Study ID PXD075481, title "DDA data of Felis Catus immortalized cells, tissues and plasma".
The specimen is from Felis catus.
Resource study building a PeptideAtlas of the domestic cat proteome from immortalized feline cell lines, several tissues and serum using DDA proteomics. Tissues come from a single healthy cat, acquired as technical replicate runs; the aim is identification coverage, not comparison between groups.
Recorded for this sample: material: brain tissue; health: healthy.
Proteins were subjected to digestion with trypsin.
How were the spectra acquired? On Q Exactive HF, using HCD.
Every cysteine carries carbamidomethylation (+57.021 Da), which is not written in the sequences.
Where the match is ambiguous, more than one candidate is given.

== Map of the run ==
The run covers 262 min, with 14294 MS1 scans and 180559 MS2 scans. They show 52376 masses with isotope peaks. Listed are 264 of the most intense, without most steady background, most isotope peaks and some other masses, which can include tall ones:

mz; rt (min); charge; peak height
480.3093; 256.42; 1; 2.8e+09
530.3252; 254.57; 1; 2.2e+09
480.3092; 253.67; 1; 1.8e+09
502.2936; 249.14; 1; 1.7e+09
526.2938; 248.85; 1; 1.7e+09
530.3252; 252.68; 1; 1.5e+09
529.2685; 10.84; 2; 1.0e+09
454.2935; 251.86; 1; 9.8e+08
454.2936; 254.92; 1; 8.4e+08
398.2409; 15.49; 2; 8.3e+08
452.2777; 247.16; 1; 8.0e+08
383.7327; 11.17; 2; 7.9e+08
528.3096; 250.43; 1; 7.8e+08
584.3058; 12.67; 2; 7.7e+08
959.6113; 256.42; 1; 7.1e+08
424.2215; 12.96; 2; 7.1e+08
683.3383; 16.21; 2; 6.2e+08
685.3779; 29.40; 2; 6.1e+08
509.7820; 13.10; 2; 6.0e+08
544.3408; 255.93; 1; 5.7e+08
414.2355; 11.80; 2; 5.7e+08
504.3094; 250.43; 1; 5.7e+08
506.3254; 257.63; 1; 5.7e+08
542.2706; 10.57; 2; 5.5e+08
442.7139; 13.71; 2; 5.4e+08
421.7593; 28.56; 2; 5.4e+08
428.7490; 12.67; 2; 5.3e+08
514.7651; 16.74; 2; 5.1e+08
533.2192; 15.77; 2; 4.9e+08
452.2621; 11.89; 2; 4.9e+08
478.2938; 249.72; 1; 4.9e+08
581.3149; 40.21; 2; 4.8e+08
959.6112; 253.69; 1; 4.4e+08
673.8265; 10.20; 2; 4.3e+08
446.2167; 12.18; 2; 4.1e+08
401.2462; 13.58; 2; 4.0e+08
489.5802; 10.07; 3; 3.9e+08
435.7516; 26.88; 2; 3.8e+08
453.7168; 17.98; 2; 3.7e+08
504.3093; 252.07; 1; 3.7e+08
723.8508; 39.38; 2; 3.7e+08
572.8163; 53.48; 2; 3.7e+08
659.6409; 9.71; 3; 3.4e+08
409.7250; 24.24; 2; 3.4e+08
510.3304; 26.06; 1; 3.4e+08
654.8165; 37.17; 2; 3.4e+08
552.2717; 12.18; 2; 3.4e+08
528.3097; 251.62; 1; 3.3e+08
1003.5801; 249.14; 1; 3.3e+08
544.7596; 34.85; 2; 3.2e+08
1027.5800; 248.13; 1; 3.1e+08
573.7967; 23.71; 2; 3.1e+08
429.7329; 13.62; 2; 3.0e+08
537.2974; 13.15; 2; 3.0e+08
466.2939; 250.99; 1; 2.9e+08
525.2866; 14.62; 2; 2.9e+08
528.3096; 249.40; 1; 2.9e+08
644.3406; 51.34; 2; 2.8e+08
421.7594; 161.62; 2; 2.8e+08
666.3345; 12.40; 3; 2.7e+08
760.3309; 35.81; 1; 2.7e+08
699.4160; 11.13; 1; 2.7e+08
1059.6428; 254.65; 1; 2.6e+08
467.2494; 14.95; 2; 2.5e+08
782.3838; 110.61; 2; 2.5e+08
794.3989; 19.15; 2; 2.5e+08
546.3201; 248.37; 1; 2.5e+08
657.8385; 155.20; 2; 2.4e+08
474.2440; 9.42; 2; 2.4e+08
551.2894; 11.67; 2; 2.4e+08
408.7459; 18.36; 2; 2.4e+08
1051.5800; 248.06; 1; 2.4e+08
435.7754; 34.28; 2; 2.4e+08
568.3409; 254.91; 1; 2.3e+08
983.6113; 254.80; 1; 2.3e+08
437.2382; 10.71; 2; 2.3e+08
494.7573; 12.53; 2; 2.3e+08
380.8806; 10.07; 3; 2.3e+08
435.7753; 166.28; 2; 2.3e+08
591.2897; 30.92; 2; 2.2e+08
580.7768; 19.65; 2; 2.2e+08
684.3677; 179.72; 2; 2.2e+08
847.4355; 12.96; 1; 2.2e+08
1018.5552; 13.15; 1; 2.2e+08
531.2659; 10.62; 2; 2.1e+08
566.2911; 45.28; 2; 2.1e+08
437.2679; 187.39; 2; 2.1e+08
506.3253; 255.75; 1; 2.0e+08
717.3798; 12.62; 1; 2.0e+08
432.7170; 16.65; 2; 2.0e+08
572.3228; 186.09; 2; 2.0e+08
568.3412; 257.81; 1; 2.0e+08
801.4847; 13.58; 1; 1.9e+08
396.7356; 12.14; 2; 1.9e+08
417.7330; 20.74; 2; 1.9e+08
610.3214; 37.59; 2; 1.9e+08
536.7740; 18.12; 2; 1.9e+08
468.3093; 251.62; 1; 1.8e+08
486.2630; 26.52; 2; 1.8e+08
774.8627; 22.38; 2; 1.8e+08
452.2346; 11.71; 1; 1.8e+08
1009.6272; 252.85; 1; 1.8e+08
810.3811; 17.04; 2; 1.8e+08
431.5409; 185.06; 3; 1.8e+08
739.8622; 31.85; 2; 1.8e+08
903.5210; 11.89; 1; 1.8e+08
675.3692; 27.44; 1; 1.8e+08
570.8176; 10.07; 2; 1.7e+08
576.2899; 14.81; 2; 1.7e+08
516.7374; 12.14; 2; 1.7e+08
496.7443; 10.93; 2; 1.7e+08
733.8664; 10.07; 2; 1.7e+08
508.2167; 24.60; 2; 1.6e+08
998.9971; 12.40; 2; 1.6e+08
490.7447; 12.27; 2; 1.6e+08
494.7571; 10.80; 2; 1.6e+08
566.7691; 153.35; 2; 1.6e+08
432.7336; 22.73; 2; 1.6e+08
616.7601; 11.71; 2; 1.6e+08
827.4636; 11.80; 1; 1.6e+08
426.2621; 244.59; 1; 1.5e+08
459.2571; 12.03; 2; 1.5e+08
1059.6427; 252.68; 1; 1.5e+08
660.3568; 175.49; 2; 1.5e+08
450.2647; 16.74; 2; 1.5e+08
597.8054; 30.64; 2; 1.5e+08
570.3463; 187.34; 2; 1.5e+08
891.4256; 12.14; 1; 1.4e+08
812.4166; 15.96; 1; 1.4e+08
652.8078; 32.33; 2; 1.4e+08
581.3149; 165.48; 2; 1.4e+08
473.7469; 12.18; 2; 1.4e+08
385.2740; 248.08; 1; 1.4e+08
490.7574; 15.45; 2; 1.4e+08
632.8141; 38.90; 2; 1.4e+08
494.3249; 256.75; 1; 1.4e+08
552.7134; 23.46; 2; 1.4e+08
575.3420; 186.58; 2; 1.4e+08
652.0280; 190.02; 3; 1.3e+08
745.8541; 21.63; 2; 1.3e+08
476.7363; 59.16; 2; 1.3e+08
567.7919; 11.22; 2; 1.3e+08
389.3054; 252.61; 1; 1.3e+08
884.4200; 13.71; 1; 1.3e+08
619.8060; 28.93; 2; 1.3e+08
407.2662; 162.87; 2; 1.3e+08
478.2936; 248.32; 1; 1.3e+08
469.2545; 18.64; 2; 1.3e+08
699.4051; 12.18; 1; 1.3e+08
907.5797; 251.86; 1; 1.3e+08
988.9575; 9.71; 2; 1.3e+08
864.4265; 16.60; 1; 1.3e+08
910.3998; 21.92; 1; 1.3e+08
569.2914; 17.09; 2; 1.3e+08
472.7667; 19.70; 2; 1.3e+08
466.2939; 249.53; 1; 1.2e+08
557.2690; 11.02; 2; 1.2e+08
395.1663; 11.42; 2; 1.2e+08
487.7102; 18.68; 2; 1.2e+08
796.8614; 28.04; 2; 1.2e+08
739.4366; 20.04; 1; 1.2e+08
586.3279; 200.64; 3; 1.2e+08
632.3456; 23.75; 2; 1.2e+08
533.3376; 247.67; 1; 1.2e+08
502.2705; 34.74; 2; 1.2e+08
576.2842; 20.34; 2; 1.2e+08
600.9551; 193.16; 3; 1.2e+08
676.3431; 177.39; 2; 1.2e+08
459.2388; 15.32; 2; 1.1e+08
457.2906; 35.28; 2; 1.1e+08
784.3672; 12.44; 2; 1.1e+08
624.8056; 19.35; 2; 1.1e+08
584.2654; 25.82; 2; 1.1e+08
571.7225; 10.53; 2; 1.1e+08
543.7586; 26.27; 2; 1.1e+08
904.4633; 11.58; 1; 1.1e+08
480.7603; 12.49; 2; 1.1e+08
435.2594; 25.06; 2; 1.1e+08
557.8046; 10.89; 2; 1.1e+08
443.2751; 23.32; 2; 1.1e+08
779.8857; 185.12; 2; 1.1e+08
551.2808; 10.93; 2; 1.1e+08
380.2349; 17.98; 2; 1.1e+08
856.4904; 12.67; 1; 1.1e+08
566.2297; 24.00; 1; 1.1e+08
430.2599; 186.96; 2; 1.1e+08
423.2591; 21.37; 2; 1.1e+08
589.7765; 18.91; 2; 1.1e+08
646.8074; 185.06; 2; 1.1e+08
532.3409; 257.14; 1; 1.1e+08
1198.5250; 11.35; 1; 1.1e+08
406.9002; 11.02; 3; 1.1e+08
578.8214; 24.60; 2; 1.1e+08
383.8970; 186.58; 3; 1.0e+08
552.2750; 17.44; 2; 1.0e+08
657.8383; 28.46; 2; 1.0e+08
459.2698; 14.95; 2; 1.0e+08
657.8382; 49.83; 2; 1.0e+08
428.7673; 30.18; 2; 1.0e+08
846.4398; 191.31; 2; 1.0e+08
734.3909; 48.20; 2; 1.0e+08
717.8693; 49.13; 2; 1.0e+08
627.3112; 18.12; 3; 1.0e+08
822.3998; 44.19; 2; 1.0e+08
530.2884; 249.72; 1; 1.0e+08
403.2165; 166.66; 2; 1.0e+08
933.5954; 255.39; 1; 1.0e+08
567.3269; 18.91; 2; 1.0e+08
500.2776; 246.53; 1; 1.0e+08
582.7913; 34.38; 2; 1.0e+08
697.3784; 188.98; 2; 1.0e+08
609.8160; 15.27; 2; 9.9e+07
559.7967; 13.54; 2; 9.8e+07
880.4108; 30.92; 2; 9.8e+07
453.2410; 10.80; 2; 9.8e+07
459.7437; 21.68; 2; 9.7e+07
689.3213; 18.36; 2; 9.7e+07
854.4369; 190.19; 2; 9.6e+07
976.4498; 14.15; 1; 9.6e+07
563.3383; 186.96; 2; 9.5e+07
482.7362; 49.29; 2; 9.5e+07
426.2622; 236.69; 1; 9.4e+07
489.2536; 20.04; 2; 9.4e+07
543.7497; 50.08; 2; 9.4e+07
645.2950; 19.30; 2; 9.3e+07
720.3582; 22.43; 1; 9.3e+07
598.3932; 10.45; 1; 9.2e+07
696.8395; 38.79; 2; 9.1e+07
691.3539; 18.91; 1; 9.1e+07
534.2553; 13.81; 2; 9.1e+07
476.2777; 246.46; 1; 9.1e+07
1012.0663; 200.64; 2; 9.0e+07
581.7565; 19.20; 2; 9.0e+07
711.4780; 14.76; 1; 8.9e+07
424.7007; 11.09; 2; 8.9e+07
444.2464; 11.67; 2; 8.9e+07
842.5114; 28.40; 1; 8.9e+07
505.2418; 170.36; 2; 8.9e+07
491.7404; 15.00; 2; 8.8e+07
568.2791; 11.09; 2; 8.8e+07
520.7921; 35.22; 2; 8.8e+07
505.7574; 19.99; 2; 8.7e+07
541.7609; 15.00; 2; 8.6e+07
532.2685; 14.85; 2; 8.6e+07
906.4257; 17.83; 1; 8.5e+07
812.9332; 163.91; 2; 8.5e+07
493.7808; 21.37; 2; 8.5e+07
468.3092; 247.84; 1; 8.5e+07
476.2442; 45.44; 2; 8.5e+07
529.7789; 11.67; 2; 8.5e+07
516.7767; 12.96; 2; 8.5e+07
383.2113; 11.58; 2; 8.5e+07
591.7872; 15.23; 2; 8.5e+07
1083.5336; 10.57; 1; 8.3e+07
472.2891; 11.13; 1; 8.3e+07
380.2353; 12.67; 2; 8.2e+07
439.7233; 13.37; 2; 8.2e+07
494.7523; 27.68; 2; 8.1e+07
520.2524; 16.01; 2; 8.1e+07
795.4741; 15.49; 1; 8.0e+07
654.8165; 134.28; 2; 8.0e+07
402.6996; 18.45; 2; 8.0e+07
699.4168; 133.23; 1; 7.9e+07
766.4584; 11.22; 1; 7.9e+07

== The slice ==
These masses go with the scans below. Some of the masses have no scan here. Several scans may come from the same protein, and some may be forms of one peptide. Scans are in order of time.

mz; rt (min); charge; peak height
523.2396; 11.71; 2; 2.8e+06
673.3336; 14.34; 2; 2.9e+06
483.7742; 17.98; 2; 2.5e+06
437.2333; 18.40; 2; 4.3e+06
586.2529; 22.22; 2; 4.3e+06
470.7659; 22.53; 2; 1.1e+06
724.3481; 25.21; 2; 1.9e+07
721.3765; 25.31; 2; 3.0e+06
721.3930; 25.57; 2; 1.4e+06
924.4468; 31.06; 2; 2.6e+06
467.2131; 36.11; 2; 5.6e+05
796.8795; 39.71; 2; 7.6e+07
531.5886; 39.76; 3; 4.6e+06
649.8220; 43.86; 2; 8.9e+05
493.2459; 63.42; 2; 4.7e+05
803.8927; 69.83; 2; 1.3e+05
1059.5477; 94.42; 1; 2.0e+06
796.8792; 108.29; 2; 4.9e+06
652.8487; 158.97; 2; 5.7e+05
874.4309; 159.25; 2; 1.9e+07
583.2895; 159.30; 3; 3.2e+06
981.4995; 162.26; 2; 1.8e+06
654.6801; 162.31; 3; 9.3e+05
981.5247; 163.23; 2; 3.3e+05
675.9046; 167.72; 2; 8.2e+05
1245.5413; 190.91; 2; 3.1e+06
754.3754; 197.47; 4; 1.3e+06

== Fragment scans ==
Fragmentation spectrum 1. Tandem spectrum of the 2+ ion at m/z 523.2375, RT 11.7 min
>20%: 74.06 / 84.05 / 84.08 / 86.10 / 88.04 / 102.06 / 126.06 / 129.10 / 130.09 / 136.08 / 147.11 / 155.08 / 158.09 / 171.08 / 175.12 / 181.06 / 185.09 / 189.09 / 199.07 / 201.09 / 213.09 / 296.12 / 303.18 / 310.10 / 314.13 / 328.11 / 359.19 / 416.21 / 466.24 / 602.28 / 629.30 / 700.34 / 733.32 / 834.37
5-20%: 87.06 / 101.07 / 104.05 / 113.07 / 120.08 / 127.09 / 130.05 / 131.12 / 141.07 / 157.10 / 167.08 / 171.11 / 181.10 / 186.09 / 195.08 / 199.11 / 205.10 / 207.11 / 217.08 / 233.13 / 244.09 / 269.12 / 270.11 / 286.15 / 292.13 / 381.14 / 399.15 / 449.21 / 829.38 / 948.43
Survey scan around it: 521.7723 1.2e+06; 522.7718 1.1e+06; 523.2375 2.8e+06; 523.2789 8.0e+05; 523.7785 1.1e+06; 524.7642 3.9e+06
Putative IDs:
* ESEAYYQR (prob. 0.99)
Protein: Major prion protein (PRNP, O18754)
Identified fragments: 102.06 = a1+; 136.08 = imm. Y; 466.24 = y3+; 175.12 = y1+; 629.30 = y4+; 84.05 = imm. E-H2O; 700.34 = y5+; 199.07 = b2-H2O+; 158.09 = y1-NH3+; 328.11 = b3-H2O+; 303.18 = y2+; 189.09 = a2+; 286.15 = y2-NH3+; 217.08 = b2+; 829.38 = y6+; 449.21 = y3-NH3+; 101.07 = imm. Q; 399.15 = b4-H2O+

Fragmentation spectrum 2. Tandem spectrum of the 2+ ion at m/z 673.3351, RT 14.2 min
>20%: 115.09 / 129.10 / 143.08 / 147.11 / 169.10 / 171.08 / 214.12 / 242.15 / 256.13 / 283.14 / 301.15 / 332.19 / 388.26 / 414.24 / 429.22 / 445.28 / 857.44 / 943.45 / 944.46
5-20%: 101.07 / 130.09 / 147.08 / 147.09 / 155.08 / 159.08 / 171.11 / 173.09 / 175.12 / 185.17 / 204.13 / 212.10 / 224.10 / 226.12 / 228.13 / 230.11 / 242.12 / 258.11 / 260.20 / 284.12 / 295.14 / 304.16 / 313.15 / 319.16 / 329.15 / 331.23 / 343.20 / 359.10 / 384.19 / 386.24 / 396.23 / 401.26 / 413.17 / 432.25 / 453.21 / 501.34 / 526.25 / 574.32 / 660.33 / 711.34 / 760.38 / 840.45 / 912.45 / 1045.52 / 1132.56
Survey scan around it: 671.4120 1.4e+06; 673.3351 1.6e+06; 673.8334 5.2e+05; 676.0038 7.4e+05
Putative IDs:
* AAASTSPGEELGQK (prob. 0.99)
Protein: Jupiter microtubule associated homolog 2 (JPT2, A0ABI7WC84)
Identified fragments: 143.08 = b2+; 857.44 = y8+; 944.46 = y9+; 115.09 = a2+; 214.12 = b3+; 301.15 = b4+; 147.11 = y1+; 129.10 = y1-H2O+; 332.19 = y3+; 429.22 = y8++; 445.28 = y4+; 283.14 = b4-H2O+; 230.11 = internal AAS; 159.08 = internal AS; 212.10 = internal AAS-H2O; 760.38 = y7+; 171.11 = internal LG; 101.07 = imm. Q; 284.12 = internal PGE; 413.17 = internal PGEE; 1045.52 = y10+; 574.32 = y5+; 155.08 = internal PG; 526.25 = internal PGEEL; 130.09 = y1-NH3+; 384.19 = b5-H2O+

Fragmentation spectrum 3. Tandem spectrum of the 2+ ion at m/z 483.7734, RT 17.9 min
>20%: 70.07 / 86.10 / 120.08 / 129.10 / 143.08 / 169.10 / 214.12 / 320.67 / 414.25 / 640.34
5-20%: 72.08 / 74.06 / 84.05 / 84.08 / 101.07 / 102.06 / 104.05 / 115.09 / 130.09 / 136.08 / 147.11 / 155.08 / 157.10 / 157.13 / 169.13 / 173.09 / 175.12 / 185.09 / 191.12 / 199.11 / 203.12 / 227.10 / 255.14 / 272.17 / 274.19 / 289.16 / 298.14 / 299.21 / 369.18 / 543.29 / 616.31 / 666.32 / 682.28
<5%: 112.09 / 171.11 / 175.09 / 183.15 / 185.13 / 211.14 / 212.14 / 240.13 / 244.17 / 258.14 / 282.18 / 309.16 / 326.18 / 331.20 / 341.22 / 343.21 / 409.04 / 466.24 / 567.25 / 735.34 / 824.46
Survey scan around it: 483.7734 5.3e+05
Putative IDs:
* AAALPEAAPR (prob. 0.99)
Protein: BTB/POZ domain-containing protein (PRR36, A0ABI8AMD2)
Identified fragments: 70.07 = imm. P; 640.34 = y6+; 214.12 = b3+; 143.08 = b2+; 86.10 = imm. L/I; 414.25 = y4+; 169.10 = internal AP; 320.67 = y6++; 175.12 = y1+; 255.14 = y2-NH3+; 115.09 = a2+; 272.17 = y2+; 543.29 = y5+; 84.05 = imm. E-H2O; 102.06 = imm. E; 199.11 = internal PE-CO; 157.13 = internal AL-CO; 298.14 = internal PEA; 227.10 = internal PE; 369.18 = internal PEAA; 112.09 = imm. R-NH3; 824.46 = y8+; 343.21 = y3+; 183.15 = internal LP-CO; 326.18 = y3-NH3+; 240.13 = internal AAP; 211.14 = internal LP; 282.18 = internal ALP; 185.13 = internal AL

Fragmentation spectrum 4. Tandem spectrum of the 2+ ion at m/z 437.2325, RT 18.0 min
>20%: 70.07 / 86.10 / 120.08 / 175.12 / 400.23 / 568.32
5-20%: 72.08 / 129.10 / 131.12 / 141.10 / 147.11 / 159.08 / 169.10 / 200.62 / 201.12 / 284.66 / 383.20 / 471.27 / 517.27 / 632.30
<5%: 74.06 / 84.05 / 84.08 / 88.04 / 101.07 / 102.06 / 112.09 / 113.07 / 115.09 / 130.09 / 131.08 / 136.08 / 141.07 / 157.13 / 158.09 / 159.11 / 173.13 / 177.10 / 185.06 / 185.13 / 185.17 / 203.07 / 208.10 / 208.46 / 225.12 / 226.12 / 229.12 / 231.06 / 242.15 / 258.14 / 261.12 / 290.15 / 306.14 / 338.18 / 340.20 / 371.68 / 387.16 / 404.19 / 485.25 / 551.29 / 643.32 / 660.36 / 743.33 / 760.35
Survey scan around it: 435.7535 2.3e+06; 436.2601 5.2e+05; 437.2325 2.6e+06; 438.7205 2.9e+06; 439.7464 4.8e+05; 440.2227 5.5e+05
Putative IDs:
* TGFPAPGAR (prob. 0.99)
Protein: Neurocan (NCAN, A0ABI8A9A3)
Identified fragments: 120.08 = imm. F; 568.32 = y6+; 400.23 = y4+; 70.07 = imm. P; 175.12 = y1+; 159.08 = b2+; 169.10 = internal PA; 141.10 = internal PA-CO; 284.66 = y6++; 383.20 = y4-NH3+; 200.62 = y4++; 471.27 = y5+; 74.06 = a1+; 131.08 = a2+; 158.09 = y1-NH3+; 226.12 = internal APG; 306.14 = b3+; 141.07 = b2-H2O+; 112.09 = imm. R-NH3; 551.29 = y6-NH3+

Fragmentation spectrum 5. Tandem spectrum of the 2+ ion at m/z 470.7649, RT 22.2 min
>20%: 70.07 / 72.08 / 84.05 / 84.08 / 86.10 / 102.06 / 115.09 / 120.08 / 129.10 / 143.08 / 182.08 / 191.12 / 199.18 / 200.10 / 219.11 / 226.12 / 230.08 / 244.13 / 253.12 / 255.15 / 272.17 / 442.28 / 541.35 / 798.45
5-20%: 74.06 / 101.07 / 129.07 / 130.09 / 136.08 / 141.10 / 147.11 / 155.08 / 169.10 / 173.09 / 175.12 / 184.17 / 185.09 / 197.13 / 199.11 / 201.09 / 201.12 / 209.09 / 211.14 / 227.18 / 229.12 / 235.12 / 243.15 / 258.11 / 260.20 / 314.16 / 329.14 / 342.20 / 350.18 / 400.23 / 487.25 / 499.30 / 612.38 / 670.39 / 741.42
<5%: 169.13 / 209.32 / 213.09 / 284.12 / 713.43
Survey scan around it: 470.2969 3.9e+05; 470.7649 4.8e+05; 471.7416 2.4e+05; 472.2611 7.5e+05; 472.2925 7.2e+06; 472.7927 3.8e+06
Putative IDs:
* AAGAEVGLPR (prob. 0.99)
Protein: BTB/POZ domain-containing protein (PRR36, A0ABI8AMD2)
Identified fragments: 86.10 = imm. L/I; 70.07 = imm. P; 115.09 = a2+; 442.28 = y4+; 143.08 = b2+; 200.10 = b3+; 72.08 = imm. V; 541.35 = y5+; 255.15 = y2-NH3+; 798.45 = y8+; 102.06 = imm. E; 84.05 = imm. E-H2O; 272.17 = y2+; 175.12 = y1+; 670.39 = y6+; 258.11 = internal GAE; 329.14 = internal AGAE

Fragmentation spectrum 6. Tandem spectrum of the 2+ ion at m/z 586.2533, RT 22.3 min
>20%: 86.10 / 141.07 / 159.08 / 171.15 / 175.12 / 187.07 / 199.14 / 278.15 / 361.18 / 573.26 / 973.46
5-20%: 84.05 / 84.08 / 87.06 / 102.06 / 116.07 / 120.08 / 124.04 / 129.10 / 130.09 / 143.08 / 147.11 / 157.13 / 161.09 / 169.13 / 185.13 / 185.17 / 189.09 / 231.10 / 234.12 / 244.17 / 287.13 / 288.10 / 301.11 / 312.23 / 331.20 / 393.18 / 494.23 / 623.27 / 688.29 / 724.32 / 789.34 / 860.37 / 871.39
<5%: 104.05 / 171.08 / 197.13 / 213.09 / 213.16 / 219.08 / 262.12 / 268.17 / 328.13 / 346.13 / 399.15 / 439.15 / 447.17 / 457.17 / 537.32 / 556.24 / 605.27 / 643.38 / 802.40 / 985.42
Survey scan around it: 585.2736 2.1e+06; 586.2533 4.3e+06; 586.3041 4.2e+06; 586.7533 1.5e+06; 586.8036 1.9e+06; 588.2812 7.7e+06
Putative IDs:
* GENFTETDMK (prob. 0.99)
Protein: Major prion protein (PRNP, O18754)
Identified fragments: 159.08 = a2+; 278.15 = y2+; 187.07 = b2+; 724.32 = y6+; 87.06 = imm. N; 147.11 = y1+; 129.10 = y1-H2O+; 120.08 = imm. F; 494.23 = y4+; 102.06 = imm. E; 301.11 = b3+; 84.05 = imm. E-H2O; 623.27 = y5+; 393.18 = y3+; 84.08 = imm. K-NH3; 130.09 = y1-NH3+; 871.39 = y7+; 447.17 = internal TETD; 104.05 = imm. M; 346.13 = internal ETD; 605.27 = y5-H2O+; 985.42 = y8+
Probable co-eluting peptide: VVLATDPDADR, 2+, precursor 586.30. Ions: 175.12 = y1+; 199.14 = b2+; 312.23 = b3+; 361.18 = y3+; 573.26 = y5+; 688.29 = y6+; 789.34 = y7+; 860.37 = y8+; 973.46 = y9+

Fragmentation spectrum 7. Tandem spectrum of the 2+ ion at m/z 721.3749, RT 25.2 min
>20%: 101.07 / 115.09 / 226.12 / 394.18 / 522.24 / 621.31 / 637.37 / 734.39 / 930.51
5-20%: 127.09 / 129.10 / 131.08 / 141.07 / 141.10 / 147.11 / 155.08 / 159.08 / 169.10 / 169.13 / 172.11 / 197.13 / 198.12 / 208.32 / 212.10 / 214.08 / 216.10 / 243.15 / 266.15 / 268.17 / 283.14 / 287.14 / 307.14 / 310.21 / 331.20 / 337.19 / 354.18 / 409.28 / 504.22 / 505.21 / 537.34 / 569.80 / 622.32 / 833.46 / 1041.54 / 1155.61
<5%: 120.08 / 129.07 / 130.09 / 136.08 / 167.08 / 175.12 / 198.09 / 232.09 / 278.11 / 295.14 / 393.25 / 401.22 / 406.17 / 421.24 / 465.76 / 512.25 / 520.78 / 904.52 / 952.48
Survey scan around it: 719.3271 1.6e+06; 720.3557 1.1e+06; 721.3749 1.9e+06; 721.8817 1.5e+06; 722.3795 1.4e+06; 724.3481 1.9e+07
Putative IDs:
* ASAGPQPVLVQSCK (prob. 0.99)
Protein: Talin 1 (TLN1, A0ABI7X3Y4)
Identified fragments: 930.51 = y8+; 226.12 = internal PQ; 621.31 = y5+; 101.07 = imm. Q; 394.18 = y3+; 522.24 = y4+; 734.39 = y6+; 310.21 = internal PVL; 283.14 = internal GPQ; 212.10 = b3-H2O+; 147.11 = y1+; 155.08 = internal GP; 505.21 = y4-NH3+; 198.12 = internal PQ-CO; 127.09 = internal GP-CO; 307.14 = y2+; 159.08 = b2+; 1041.54 = y9-NH3+; 197.13 = internal PV; 216.10 = internal QS; 504.22 = y4-H2O+; 409.28 = internal PVLV; 287.14 = b4+; 129.10 = y1-H2O+; 537.34 = internal PVLVQ; 833.46 = y7+; 169.13 = internal PV-CO; 569.80 = y10-NH3++; 131.08 = a2+; 354.18 = internal AGPQ; 141.07 = b2-H2O+; 130.09 = y1-NH3+; 129.07 = internal AG; 520.78 = y9-H2O++; 465.76 = y8++; 198.09 = internal QS-H2O; 512.25 = b6+

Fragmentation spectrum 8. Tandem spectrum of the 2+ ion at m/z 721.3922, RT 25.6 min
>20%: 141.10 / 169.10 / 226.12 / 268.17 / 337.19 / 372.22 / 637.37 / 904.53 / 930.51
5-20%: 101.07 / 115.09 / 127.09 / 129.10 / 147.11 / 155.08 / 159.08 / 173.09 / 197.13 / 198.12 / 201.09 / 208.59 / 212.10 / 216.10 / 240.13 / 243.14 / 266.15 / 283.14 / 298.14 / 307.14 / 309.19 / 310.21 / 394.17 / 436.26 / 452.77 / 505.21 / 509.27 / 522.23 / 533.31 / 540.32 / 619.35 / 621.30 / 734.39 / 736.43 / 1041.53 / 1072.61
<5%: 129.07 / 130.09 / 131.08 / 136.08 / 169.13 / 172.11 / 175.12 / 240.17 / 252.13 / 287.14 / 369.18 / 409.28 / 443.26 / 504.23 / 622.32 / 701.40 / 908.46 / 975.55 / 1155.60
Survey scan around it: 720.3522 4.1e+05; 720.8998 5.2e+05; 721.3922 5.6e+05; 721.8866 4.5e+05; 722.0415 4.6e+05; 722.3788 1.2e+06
Same precursor as scan 7 and at about the same time. Recurring here: scan 7's b4+, y1+, y2+, y3+, y4+, y5+, y6+ and y8+.
Putative IDs:
* ASAGPQPVLVQSCK (prob. 0.90)
Protein: Talin 1 (TLN1, A0ABI7X3Y4)
Identified fragments: 930.51 = y8+; 101.07 = imm. Q; 734.39 = y6+; 621.30 = y5+; 394.17 = y3+; 522.23 = y4+; 147.11 = y1+; 129.10 = y1-H2O+; 505.21 = y4-NH3+; 159.08 = b2+; 307.14 = y2+; 212.10 = b3-H2O+; 1041.53 = y9-NH3+; 287.14 = b4+; 130.09 = y1-NH3+; 504.23 = y4-H2O+; 131.08 = a2+
Probable co-eluting peptide: AEPAPAPAVPPAPQK, 2+, precursor 720.90. Ions: 201.09 = b2+; 298.14 = b3+; 369.18 = b4+; 372.22 = y3+; 443.26 = y4+; 540.32 = y5+; 637.37 = y6+; 736.43 = y7+; 904.53 = y9+; 1072.61 = y11+

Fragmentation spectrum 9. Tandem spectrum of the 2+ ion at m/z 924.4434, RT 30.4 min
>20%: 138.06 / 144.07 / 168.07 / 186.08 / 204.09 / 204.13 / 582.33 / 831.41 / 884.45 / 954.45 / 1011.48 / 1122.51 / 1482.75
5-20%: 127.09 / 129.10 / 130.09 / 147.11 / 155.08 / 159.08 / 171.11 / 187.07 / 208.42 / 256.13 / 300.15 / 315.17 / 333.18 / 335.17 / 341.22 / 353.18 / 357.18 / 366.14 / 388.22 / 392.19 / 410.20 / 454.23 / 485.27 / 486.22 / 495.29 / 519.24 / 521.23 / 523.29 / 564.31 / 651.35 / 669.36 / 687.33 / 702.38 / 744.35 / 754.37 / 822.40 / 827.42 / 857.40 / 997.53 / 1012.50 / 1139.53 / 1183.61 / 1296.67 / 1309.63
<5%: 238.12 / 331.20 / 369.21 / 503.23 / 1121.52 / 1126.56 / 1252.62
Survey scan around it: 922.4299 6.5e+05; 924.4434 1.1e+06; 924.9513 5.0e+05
Putative IDs:
* ADLGEIGGTSPPGPSK and O-linked sugar of composition HexNAc1Hex1 (+365.132 Da), position not fixed by the fragments (prob. 0.90)
Protein: Neurocan (NCAN, A0ABI8A9A3)
Identified fragments: 582.33 = y6+; 186.08 = ox HexNAc-H2O; 204.09 = ox HexNAc; 1482.75 = Y0+; 138.06 = ox HexNAc fragment; 884.45 = y10+; 144.07 = ox HexNAc fragment; 168.07 = ox HexNAc-2H2O; 669.36 = y7+; 997.53 = y11+; 300.15 = b3+; 129.10 = y1-H2O+; 155.08 = internal PG; 651.35 = y7-H2O+; 187.07 = b2+; 486.22 = b5+; 1183.61 = y13+; 485.27 = y5+; 827.42 = y9+; 147.11 = y1+; 1296.67 = y14+; 366.14 = ox HexHexNAc; 171.11 = internal LG; 127.09 = internal PG-CO; 564.31 = y6-H2O+; 130.09 = y1-NH3+; 159.08 = a2+; 388.22 = y4+; 357.18 = b4+; 331.20 = y3+; 1126.56 = y12+

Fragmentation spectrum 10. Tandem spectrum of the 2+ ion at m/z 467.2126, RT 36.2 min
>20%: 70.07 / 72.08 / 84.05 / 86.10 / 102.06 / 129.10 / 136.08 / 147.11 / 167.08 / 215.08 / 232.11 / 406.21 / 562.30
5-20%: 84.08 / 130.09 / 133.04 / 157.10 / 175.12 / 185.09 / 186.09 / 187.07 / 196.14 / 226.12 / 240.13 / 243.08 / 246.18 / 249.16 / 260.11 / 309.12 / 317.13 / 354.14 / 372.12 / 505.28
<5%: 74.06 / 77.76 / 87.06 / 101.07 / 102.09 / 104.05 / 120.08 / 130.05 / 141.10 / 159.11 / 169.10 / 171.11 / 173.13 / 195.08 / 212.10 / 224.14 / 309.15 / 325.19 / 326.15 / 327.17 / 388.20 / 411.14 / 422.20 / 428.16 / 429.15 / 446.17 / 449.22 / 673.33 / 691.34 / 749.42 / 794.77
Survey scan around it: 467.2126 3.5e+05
Putative IDs:
* [Gln->pyro-Glu]-QMEGVCVK (prob. 0.99)
Protein: protein disulfide-isomerase (CRELD1, A0ABI7WZ93)
Identified fragments: 406.21 = y3+; 72.08 = imm. V; 147.11 = y1+; 102.06 = imm. E; 129.10 = y1-H2O+; 215.08 = a2+; 84.05 = a1+; 562.30 = y5+; 133.04 = imm. C(cam); 243.08 = b2+; 246.18 = y2+; 130.09 = y1-NH3+; 84.08 = imm. K-NH3; 317.13 = internal GVC; 372.12 = b3+; 505.28 = y4+; 104.05 = imm. M; 673.33 = y6-H2O+; 388.20 = y3-H2O+; 691.34 = y6+; 429.15 = b4+; 446.17 = internal EGVC; 411.14 = b4-H2O+; 101.07 = imm. Q

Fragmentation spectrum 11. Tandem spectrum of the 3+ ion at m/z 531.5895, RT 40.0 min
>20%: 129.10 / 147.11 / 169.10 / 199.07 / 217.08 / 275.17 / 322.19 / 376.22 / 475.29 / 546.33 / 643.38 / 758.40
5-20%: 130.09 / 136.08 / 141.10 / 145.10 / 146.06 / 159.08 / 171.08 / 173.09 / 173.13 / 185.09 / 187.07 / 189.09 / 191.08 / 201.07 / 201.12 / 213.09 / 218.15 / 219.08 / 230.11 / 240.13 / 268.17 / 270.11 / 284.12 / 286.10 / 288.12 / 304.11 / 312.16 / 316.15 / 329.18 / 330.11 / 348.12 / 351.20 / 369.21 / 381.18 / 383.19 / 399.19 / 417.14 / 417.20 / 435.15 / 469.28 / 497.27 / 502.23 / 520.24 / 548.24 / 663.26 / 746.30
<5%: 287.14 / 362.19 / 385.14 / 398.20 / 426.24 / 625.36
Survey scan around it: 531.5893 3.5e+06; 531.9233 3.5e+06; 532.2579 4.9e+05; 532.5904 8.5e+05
Putative IDs:
* MSESLDTADPAVTGAK (prob. 0.99)
Protein: Ras-related protein Rab-3 (RAB3A, A0ABI8ASV4)
Identified fragments: 643.38 = y7+; 376.22 = y4+; 322.19 = y7++; 546.33 = y6+; 169.10 = internal PA; 475.29 = y5+; 217.08 = internal SE; 275.17 = y3+; 199.07 = internal SE-H2O; 147.11 = y1+; 129.10 = y1-H2O+; 758.40 = y8+; 141.10 = internal PA-CO; 286.10 = internal SES-H2O; 284.12 = internal ADP; 219.08 = b2+; 201.12 = y2-NH3+; 304.11 = internal SES; 191.08 = a2+; 268.17 = internal PAV; 330.11 = b3-H2O+; 417.14 = b4-H2O+; 130.09 = y1-NH3+; 173.09 = internal TA; 189.09 = internal SE-CO; 435.15 = b4+; 201.07 = b2-H2O+; 288.12 = internal DTA; 218.15 = y2+; 185.09 = internal DP-CO; 316.15 = internal SLD; 145.10 = internal TA-CO; 270.11 = internal DTA-H2O; 369.21 = internal PAVT; 187.07 = internal AD; 663.26 = b6+; 159.08 = internal TG; 497.27 = internal PAVTGA; 348.12 = b3+; 520.24 = a5+; 746.30 = b7-H2O+; 213.09 = internal DP; 329.18 = internal AVTG; 230.11 = internal TGA; 417.20 = internal SESL; 548.24 = b5+; 426.24 = internal PAVTG; 625.36 = y7-H2O+

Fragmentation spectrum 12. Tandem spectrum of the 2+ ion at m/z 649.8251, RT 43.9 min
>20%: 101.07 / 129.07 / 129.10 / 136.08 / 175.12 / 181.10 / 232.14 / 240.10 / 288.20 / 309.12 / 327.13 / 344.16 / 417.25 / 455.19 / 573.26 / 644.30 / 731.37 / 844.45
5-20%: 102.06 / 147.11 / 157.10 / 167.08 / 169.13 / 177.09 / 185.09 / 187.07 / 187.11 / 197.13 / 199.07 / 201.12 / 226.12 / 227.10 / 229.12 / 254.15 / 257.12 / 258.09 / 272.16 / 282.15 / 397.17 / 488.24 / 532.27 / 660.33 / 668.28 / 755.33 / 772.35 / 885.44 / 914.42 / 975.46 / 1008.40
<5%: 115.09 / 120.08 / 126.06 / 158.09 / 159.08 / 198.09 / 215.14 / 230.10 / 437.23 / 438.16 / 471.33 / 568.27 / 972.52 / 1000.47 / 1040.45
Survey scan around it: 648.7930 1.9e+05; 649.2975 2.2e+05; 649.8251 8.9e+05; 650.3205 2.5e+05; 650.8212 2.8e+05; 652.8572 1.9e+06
Putative IDs:
* [Gln->pyro-Glu]-QSQQIAQDELR (prob. 0.99)
Protein: Vacuolar protein sorting-associated protein 11 homolog (VPS11, A0ABI7ZQN3)
Identified fragments: 731.37 = y6+; 309.12 = b3-H2O+; 327.13 = b3+; 175.12 = y1+; 101.07 = imm. Q; 455.19 = b4+; 844.45 = y7+; 344.16 = internal SQQ; 288.20 = y2+; 417.25 = y3+; 102.06 = imm. E; 660.33 = y5+; 199.07 = b2+; 532.27 = y4+; 568.27 = b5+; 972.52 = y8+; 438.16 = b4-NH3+; 158.09 = y1-NH3+
Probable co-eluting peptide: EGLDLQAPEDGR, 2+, precursor 650.31. Ions: 187.07 = b2+; 232.14 = y2+; 573.26 = y5+; 644.30 = y6+; 772.35 = y7+; 885.44 = y8+; 1000.47 = y9+

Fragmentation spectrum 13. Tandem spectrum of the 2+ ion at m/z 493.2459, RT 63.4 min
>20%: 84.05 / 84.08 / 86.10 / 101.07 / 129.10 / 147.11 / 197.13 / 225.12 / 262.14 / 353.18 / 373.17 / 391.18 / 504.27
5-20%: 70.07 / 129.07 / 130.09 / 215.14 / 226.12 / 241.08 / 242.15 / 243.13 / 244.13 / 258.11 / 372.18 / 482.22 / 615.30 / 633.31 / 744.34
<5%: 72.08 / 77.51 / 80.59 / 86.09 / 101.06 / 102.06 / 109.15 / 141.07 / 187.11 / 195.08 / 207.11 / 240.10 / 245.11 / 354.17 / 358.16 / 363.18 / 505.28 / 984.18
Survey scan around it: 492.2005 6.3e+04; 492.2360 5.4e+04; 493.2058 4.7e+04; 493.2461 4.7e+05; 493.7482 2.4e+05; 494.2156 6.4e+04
Putative IDs:
* [Gln->pyro-Glu]-QLQELEDK (prob. 0.99)
Protein: Neurofilament light polypeptide (NEFL, A0ABI7YWN3)
Identified fragments: 197.13 = a2+; 86.10 = imm. L/I; 262.14 = y2+; 101.07 = imm. Q; 84.05 = a1+; 129.10 = y1-H2O+; 353.18 = b3+; 147.11 = y1+; 373.17 = y3-H2O+; 225.12 = b2+; 504.27 = y4+; 84.08 = imm. K-NH3; 391.18 = y3+; 130.09 = y1-NH3+; 744.34 = y6-NH3+; 372.18 = y6-H2O++; 258.11 = internal QE; 633.31 = y5+; 615.30 = y5-H2O+; 244.13 = y2-H2O+; 242.15 = internal LQ; 482.22 = b4+; 243.13 = internal EL; 215.14 = internal EL-CO; 102.06 = imm. E; 240.10 = internal QE-H2O; 358.16 = internal LED; 245.11 = y2-NH3+; 207.11 = b2-H2O+

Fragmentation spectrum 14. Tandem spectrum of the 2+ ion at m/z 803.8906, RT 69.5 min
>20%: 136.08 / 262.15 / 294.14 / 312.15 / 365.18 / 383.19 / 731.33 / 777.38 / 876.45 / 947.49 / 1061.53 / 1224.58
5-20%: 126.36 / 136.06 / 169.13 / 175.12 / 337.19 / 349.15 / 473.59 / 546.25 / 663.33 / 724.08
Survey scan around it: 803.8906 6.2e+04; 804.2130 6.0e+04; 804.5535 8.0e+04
Putative IDs:
* [Gln->pyro-Glu]-QVTAYNAVNNSTVSR (prob. 0.99)
Protein: Sema domain-containing protein (PLXNA4, A0ABI7WJN8)
Identified fragments: 383.19 = b4+; 365.18 = b4-H2O+; 312.15 = b3+; 1061.53 = y10+; 777.38 = y7+; 294.14 = b3-H2O+; 947.49 = y9+; 876.45 = y8+; 731.33 = b7+; 1224.58 = y11+; 262.15 = y2+; 136.08 = imm. Y; 175.12 = y1+; 663.33 = y6+; 349.15 = internal AYN; 546.25 = b5+

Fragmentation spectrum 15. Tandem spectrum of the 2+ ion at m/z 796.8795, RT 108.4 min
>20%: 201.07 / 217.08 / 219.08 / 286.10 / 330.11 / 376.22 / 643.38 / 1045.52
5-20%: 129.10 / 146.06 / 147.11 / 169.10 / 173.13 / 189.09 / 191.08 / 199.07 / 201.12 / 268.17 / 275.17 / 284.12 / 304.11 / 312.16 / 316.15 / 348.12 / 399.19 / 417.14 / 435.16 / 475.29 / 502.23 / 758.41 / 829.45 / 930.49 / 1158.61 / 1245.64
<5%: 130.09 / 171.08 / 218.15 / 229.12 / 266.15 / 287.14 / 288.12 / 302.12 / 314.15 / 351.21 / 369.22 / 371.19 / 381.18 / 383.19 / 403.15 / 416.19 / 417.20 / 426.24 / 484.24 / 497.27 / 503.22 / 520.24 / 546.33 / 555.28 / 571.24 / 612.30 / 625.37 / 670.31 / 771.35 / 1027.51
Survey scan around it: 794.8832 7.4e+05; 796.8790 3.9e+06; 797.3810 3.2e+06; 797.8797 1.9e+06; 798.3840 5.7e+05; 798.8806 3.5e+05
Same neutral mass as scan 11, at another charge, but 68 min later. Recurring here: scan 11's y1+, y2+, y3+, y4+, y5+, y6+, y7+ and y8+.
Putative IDs:
* MSESLDTADPAVTGAK (prob. 0.99)
Protein: Ras-related protein Rab-3 (RAB3A, A0ABI8ASV4)
Identified fragments: 643.38 = y7+; 376.22 = y4+; 1045.52 = y11+; 217.08 = internal SE; 330.11 = b3-H2O+; 219.08 = b2+; 201.07 = b2-H2O+; 286.10 = internal SES-H2O; 191.08 = a2+; 930.49 = y10+; 304.11 = internal SES; 758.41 = y8+; 199.07 = internal SE-H2O; 829.45 = y9+; 417.14 = b4-H2O+; 275.17 = y3+; 475.29 = y5+; 268.17 = internal PAV; 435.16 = b4+; 1158.61 = y12+; 201.12 = y2-NH3+; 348.12 = b3+; 189.09 = internal SE-CO; 1245.64 = y13+; 169.10 = internal PA; 147.11 = y1+; 316.15 = internal SLD; 284.12 = internal ADP; 129.10 = y1-H2O+; 369.22 = internal PAVT; 497.27 = internal PAVTGA; 403.15 = internal DTAD; 625.37 = y7-H2O+; 1027.51 = y11-H2O+; 218.15 = y2+; 130.09 = y1-NH3+; 229.12 = internal LD; 417.20 = internal SESL; 371.19 = y8-NH3++; 546.33 = y6+; 288.12 = internal DTA; 426.24 = internal PAVTG

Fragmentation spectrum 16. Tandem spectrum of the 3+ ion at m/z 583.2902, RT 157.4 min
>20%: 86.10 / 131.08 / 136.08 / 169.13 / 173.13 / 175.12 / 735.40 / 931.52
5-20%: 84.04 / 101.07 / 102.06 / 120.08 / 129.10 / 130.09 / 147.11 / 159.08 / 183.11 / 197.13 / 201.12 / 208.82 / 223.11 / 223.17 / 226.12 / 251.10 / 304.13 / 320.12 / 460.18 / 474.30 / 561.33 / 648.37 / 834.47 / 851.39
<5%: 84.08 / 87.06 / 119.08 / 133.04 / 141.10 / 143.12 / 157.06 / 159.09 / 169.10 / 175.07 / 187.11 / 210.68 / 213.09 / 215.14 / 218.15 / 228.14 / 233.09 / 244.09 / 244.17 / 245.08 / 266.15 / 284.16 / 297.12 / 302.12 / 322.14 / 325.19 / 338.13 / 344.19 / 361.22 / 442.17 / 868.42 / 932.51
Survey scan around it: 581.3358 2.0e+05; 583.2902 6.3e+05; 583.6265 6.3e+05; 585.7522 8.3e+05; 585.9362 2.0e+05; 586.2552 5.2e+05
Putative IDs:
* SAYSSYSAPVSSSLSVR (prob. 0.99)
Protein: Neurofilament light polypeptide (NEFL, A0ABI7YWN3)
Identified fragments: 86.10 = imm. L/I; 136.08 = imm. Y; 735.40 = y7+; 169.13 = internal PV-CO; 175.12 = y1+; 173.13 = internal SL-CO; 131.08 = a2+; 931.52 = y9+; 201.12 = internal SL; 834.47 = y8+; 159.08 = b2+; 197.13 = internal PV; 648.37 = y6+; 474.30 = y4+; 320.12 = internal YSS-H2O; 223.11 = internal YS-CO; 183.11 = internal SL-H2O; 561.33 = y5+; 251.10 = internal YS; 304.13 = b3-H2O+; 284.16 = internal PVS; 233.09 = internal YS-H2O; 187.11 = internal VS; 344.19 = y3-NH3+; 361.22 = y3+; 322.14 = b3+; 169.10 = internal AP; 266.15 = internal PVS-H2O; 338.13 = internal YSS; 141.10 = internal AP-CO; 157.06 = internal SS-H2O; 175.07 = internal SS

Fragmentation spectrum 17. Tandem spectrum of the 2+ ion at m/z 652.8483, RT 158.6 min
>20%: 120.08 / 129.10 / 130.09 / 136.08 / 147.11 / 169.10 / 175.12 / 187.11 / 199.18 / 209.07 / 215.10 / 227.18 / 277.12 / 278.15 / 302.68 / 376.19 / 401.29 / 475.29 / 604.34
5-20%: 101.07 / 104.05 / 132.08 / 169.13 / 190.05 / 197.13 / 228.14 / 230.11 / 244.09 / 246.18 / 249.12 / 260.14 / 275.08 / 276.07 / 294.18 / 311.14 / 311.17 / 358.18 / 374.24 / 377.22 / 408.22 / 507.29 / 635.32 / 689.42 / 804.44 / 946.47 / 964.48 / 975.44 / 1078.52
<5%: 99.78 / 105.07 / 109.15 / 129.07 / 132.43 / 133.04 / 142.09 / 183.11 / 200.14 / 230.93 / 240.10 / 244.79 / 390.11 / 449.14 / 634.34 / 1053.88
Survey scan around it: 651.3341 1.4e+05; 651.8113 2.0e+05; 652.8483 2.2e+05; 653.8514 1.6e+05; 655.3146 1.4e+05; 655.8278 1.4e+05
Putative IDs:
* ILNCDTITQVK (prob. 0.99)
Protein: Sema domain-containing protein (PLXNA4, A0ABI7WJN8)
Identified fragments: 199.18 = a2+; 147.11 = y1+; 129.10 = y1-H2O+; 130.09 = y1-NH3+; 475.29 = y4+; 227.18 = b2+; 1078.52 = y9+; 689.42 = y6+; 246.18 = y2+; 374.24 = y3+; 804.44 = y7+; 964.48 = y8+; 946.47 = y8-H2O+; 101.07 = imm. Q; 390.11 = internal NCD; 133.04 = imm. C(cam)

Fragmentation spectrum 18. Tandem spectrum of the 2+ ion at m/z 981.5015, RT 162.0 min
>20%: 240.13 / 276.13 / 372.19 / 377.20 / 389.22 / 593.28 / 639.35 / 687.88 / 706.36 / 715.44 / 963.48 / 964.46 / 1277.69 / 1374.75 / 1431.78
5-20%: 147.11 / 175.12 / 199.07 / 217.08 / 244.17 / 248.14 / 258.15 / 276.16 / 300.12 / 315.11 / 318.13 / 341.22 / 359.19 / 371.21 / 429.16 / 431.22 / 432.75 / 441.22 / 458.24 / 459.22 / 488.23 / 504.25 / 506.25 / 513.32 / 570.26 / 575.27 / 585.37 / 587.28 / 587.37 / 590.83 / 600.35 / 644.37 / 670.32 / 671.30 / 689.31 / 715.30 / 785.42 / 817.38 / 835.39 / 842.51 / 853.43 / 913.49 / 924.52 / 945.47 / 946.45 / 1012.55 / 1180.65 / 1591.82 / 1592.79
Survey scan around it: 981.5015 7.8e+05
Putative IDs:
* GTVLCGPPPAVQNASPIGAR (prob. 0.90)
Protein: Neurocan (NCAN, A0ABI8A9A3)
Identified fragments: 240.13 = b3-H2O+; 1431.78 = y15+; 1277.69 = y13+; 639.35 = y13++; 687.88 = y14++; 1374.75 = y14+; 1180.65 = y12+; 258.15 = b3+; 1591.82 = y16+; 175.12 = y1+; 913.49 = y9+; 513.32 = y5+; 590.83 = y12++; 1012.55 = y10+; 600.35 = y6+; 315.11 = internal CGP; 785.42 = y8+

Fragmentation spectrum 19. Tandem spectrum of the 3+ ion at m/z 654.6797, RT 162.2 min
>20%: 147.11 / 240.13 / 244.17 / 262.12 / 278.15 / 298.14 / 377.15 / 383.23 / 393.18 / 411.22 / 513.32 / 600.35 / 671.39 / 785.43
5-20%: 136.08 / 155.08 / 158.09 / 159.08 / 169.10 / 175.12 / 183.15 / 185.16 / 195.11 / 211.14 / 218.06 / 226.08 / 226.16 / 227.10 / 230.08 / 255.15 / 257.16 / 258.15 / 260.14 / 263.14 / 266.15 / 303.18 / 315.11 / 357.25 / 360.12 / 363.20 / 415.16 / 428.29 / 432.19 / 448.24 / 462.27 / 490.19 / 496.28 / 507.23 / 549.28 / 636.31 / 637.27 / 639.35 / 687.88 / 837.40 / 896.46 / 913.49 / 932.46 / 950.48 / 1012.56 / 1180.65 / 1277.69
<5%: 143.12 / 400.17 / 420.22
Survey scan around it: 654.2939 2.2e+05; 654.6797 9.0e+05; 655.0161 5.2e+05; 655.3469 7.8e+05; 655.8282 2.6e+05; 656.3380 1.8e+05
Same neutral mass as scan 18, in a different charge state and at about the same time. Shared peaks include scan 18's y6+, y8+, y9+, y10+, y12+, y13+, y13++ and y14++.
Putative IDs:
* GTVLCGPPPAVQNASPIGAR (prob. 0.99)
Protein: Neurocan (NCAN, A0ABI8A9A3)
Identified fragments: 600.35 = y6+; 240.13 = b3-H2O+; 513.32 = y5+; 785.43 = y8+; 671.39 = y7+; 175.12 = y1+; 913.49 = y9+; 639.35 = y13++; 1180.65 = y12+; 896.46 = y9-NH3+; 258.15 = b3+; 303.18 = y3+; 363.20 = internal PPPA; 950.48 = b10+; 315.11 = internal CGP; 257.16 = y5++; 1277.69 = y13+; 687.88 = y14++; 496.28 = y5-NH3+; 448.24 = y9-H2O++; 266.15 = internal PPA; 1012.56 = y10+; 159.08 = b2+; 932.46 = b10-H2O+; 462.27 = internal PPPAV; 158.09 = y1-NH3+

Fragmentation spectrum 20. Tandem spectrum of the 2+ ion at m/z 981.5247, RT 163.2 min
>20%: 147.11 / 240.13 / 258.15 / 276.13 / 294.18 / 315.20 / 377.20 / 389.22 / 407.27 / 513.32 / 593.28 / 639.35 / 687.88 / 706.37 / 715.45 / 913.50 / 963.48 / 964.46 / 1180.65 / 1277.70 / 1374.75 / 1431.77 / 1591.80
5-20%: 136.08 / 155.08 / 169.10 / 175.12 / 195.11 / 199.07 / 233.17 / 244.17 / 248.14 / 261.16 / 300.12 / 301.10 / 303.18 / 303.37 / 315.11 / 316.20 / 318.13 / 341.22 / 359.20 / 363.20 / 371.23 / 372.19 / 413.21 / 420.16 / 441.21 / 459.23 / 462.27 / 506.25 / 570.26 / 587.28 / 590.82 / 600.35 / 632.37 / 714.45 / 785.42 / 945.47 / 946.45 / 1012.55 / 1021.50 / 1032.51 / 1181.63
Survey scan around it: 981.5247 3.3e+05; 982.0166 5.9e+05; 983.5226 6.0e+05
Same neutral mass as scan 19, in a different charge state. Shared peaks include that scan's y6+, y8+, y9+, y10+, y12+, y13+, y13++ and y14++.
Putative IDs:
* GTVLCGPPPAVQNASPIGAR (prob. 0.99)
Protein: Neurocan (NCAN, A0ABI8A9A3)
Identified fragments: 240.13 = b3-H2O+; 639.35 = y13++; 1431.77 = y15+; 1277.70 = y13+; 1374.75 = y14+; 687.88 = y14++; 1180.65 = y12+; 1591.80 = y16+; 258.15 = b3+; 513.32 = y5+; 913.50 = y9+; 462.27 = internal PPPAV; 175.12 = y1+; 785.42 = y8+; 590.82 = y12++; 155.08 = internal GP; 600.35 = y6+; 1012.55 = y10+; 169.10 = internal PA; 303.18 = y3+; 195.11 = internal PP; 315.11 = internal CGP; 363.20 = internal PPPA; 371.23 = b4+

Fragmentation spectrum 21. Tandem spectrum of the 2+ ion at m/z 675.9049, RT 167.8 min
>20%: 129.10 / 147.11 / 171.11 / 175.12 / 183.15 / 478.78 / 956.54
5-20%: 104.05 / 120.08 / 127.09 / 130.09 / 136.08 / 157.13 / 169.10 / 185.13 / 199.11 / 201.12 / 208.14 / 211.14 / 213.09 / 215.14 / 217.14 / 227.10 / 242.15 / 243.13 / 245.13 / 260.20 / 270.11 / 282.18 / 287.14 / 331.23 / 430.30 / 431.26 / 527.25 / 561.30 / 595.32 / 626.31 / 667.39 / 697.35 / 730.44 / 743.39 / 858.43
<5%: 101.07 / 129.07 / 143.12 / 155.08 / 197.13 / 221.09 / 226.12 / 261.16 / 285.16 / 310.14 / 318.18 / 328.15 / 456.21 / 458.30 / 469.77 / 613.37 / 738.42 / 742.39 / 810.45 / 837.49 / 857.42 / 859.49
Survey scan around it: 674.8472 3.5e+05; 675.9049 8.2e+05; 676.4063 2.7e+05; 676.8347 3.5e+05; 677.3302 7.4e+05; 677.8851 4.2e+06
Putative IDs:
* LAPIPETQAVAIK (prob. 0.99)
Protein: Podocalyxin (PODXL, A0ABI7WQR9)
Identified fragments: 956.54 = y9+; 147.11 = y1+; 478.78 = y9++; 129.10 = y1-H2O+; 282.18 = b3+; 130.09 = y1-NH3+; 527.25 = internal PETQA; 157.13 = a2+; 185.13 = b2+; 331.23 = y3+; 242.15 = internal AVA; 730.44 = y7+; 626.31 = internal PETQAV; 667.39 = parent-NH3++; 430.30 = y4+; 260.20 = y2+; 456.21 = internal PETQ; 310.14 = internal PET-H2O; 101.07 = imm. Q; 469.77 = y9-H2O++; 328.15 = internal PET; 859.49 = y8+

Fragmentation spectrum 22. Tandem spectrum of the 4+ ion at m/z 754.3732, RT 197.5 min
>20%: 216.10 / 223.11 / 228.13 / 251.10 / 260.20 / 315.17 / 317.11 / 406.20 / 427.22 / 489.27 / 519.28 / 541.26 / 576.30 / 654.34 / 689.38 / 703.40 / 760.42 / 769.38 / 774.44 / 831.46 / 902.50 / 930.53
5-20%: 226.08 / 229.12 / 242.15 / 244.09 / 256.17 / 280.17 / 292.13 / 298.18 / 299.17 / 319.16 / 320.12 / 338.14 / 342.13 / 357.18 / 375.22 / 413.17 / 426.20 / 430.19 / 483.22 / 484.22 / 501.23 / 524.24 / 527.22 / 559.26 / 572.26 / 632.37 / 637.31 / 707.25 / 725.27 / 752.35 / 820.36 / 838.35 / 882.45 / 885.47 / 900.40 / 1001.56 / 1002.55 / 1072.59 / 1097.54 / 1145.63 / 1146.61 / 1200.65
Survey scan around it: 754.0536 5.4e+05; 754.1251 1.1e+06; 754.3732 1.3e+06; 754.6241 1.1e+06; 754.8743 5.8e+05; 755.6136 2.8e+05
Putative IDs:
* SYSSSSGSLMPSLENLDLSQVAAISNDLK selected as M+1 (prob. 0.65)
* SYSSSSGSLMPSLEN[Deamidated]LDLSQVAAISNDLK (prob. 0.20)
* none of these (prob. 0.15)
Protein: Neurofilament light polypeptide (NEFL, A0ABI7YWN3)
Identified fragments, taking the likeliest candidate: 223.11 = a2+; 831.46 = y8+; 576.30 = y5+; 760.42 = y7+; 689.38 = y6+; 317.11 = internal SND; 260.20 = y2+; 251.10 = b2+; 427.22 = internal PSLE; 930.53 = y9+; 228.13 = internal NL; 541.26 = internal PSLEN; 654.34 = internal PSLENL; 489.27 = y4+; 315.17 = internal SQV; 216.10 = internal SQ; 430.19 = internal ISND; 1145.63 = y11+; 838.35 = b9-H2O+; 725.27 = b8-H2O+; 280.17 = internal PSL-H2O; 298.18 = internal PSL; 299.17 = internal QVA; 229.12 = internal LD; 244.09 = internal EN; 256.17 = internal AAI; 320.12 = b3-H2O+; 242.15 = internal VAA; 357.18 = internal LEN; 338.14 = b3+; 226.08 = internal EN-H2O; 375.22 = y3+

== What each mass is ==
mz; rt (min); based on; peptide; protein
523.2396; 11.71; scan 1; ESEAYYQR; PRNP
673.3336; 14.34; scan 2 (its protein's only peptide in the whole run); AAASTSPGEELGQK; JPT2 (rests on one peptide)
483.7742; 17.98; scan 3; AAALPEAAPR; PRR36
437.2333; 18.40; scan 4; TGFPAPGAR; NCAN
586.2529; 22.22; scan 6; GENFTETDMK; PRNP
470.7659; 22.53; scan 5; AAGAEVGLPR; PRR36
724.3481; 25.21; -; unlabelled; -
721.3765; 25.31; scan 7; ASAGPQPVLVQSCK; TLN1
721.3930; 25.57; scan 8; ASAGPQPVLVQSCK; TLN1
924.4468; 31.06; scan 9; ADLGEIGGTSPPGPSK + O-linked sugar of composition HexNAc1Hex1 (+365.132 Da) (site open); NCAN
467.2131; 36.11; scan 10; [Gln->pyro-Glu]-QMEGVCVK; CRELD1
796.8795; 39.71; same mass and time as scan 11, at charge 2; MSESLDTADPAVTGAK; RAB3A
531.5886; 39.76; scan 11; MSESLDTADPAVTGAK; RAB3A
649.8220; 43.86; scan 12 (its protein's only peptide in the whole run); [Gln->pyro-Glu]-QSQQIAQDELR; VPS11 (rests on one peptide)
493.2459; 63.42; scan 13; [Gln->pyro-Glu]-QLQELEDK; NEFL
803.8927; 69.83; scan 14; [Gln->pyro-Glu]-QVTAYNAVNNSTVSR; PLXNA4
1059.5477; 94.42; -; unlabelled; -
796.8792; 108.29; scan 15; MSESLDTADPAVTGAK; RAB3A
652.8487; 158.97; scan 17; ILNCDTITQVK; PLXNA4
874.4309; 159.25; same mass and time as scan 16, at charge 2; SAYSSYSAPVSSSLSVR; NEFL
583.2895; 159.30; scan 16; SAYSSYSAPVSSSLSVR; NEFL
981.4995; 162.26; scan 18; GTVLCGPPPAVQNASPIGAR; NCAN
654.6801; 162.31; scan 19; GTVLCGPPPAVQNASPIGAR; NCAN
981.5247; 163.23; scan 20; GTVLCGPPPAVQNASPIGAR; NCAN
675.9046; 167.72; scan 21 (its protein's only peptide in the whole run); LAPIPETQAVAIK; PODXL (rests on one peptide)
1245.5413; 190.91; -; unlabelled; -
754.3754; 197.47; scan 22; SYSSSSGSLMPSLENLDLSQVAAISNDLK selected as M+1 (uncertain); NEFL

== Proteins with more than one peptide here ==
- Scans 1 and 6: 2 peptides of Major prion protein (PRNP, O18754). These scans cover residues 198-207 and 224-231 of its 256 residues.
- Scans 3 and 5: 2 peptides of BTB/POZ domain-containing protein (PRR36, A0ABI8AMD2). These scans cover residues 185-194 and 299-308 of its 1164 residues.
- Scans 4, 9, 18, 19 and 20: 3 peptides of Neurocan (NCAN, A0ABI8A9A3). These scans cover residues 358-366, 756-771 and 1264-1283 of its 1374 residues.
- Scans 13, 16 and 22: 3 peptides of Neurofilament light polypeptide (NEFL, A0ABI7YWN3). These scans cover residues 59-75, 77-105 and 354-361 of its 564 residues.
- Scans 14 and 17: 2 peptides of Sema domain-containing protein (PLXNA4, A0ABI7WJN8). These scans cover residues 1558-1568 and 1640-1654 of its 1933 residues.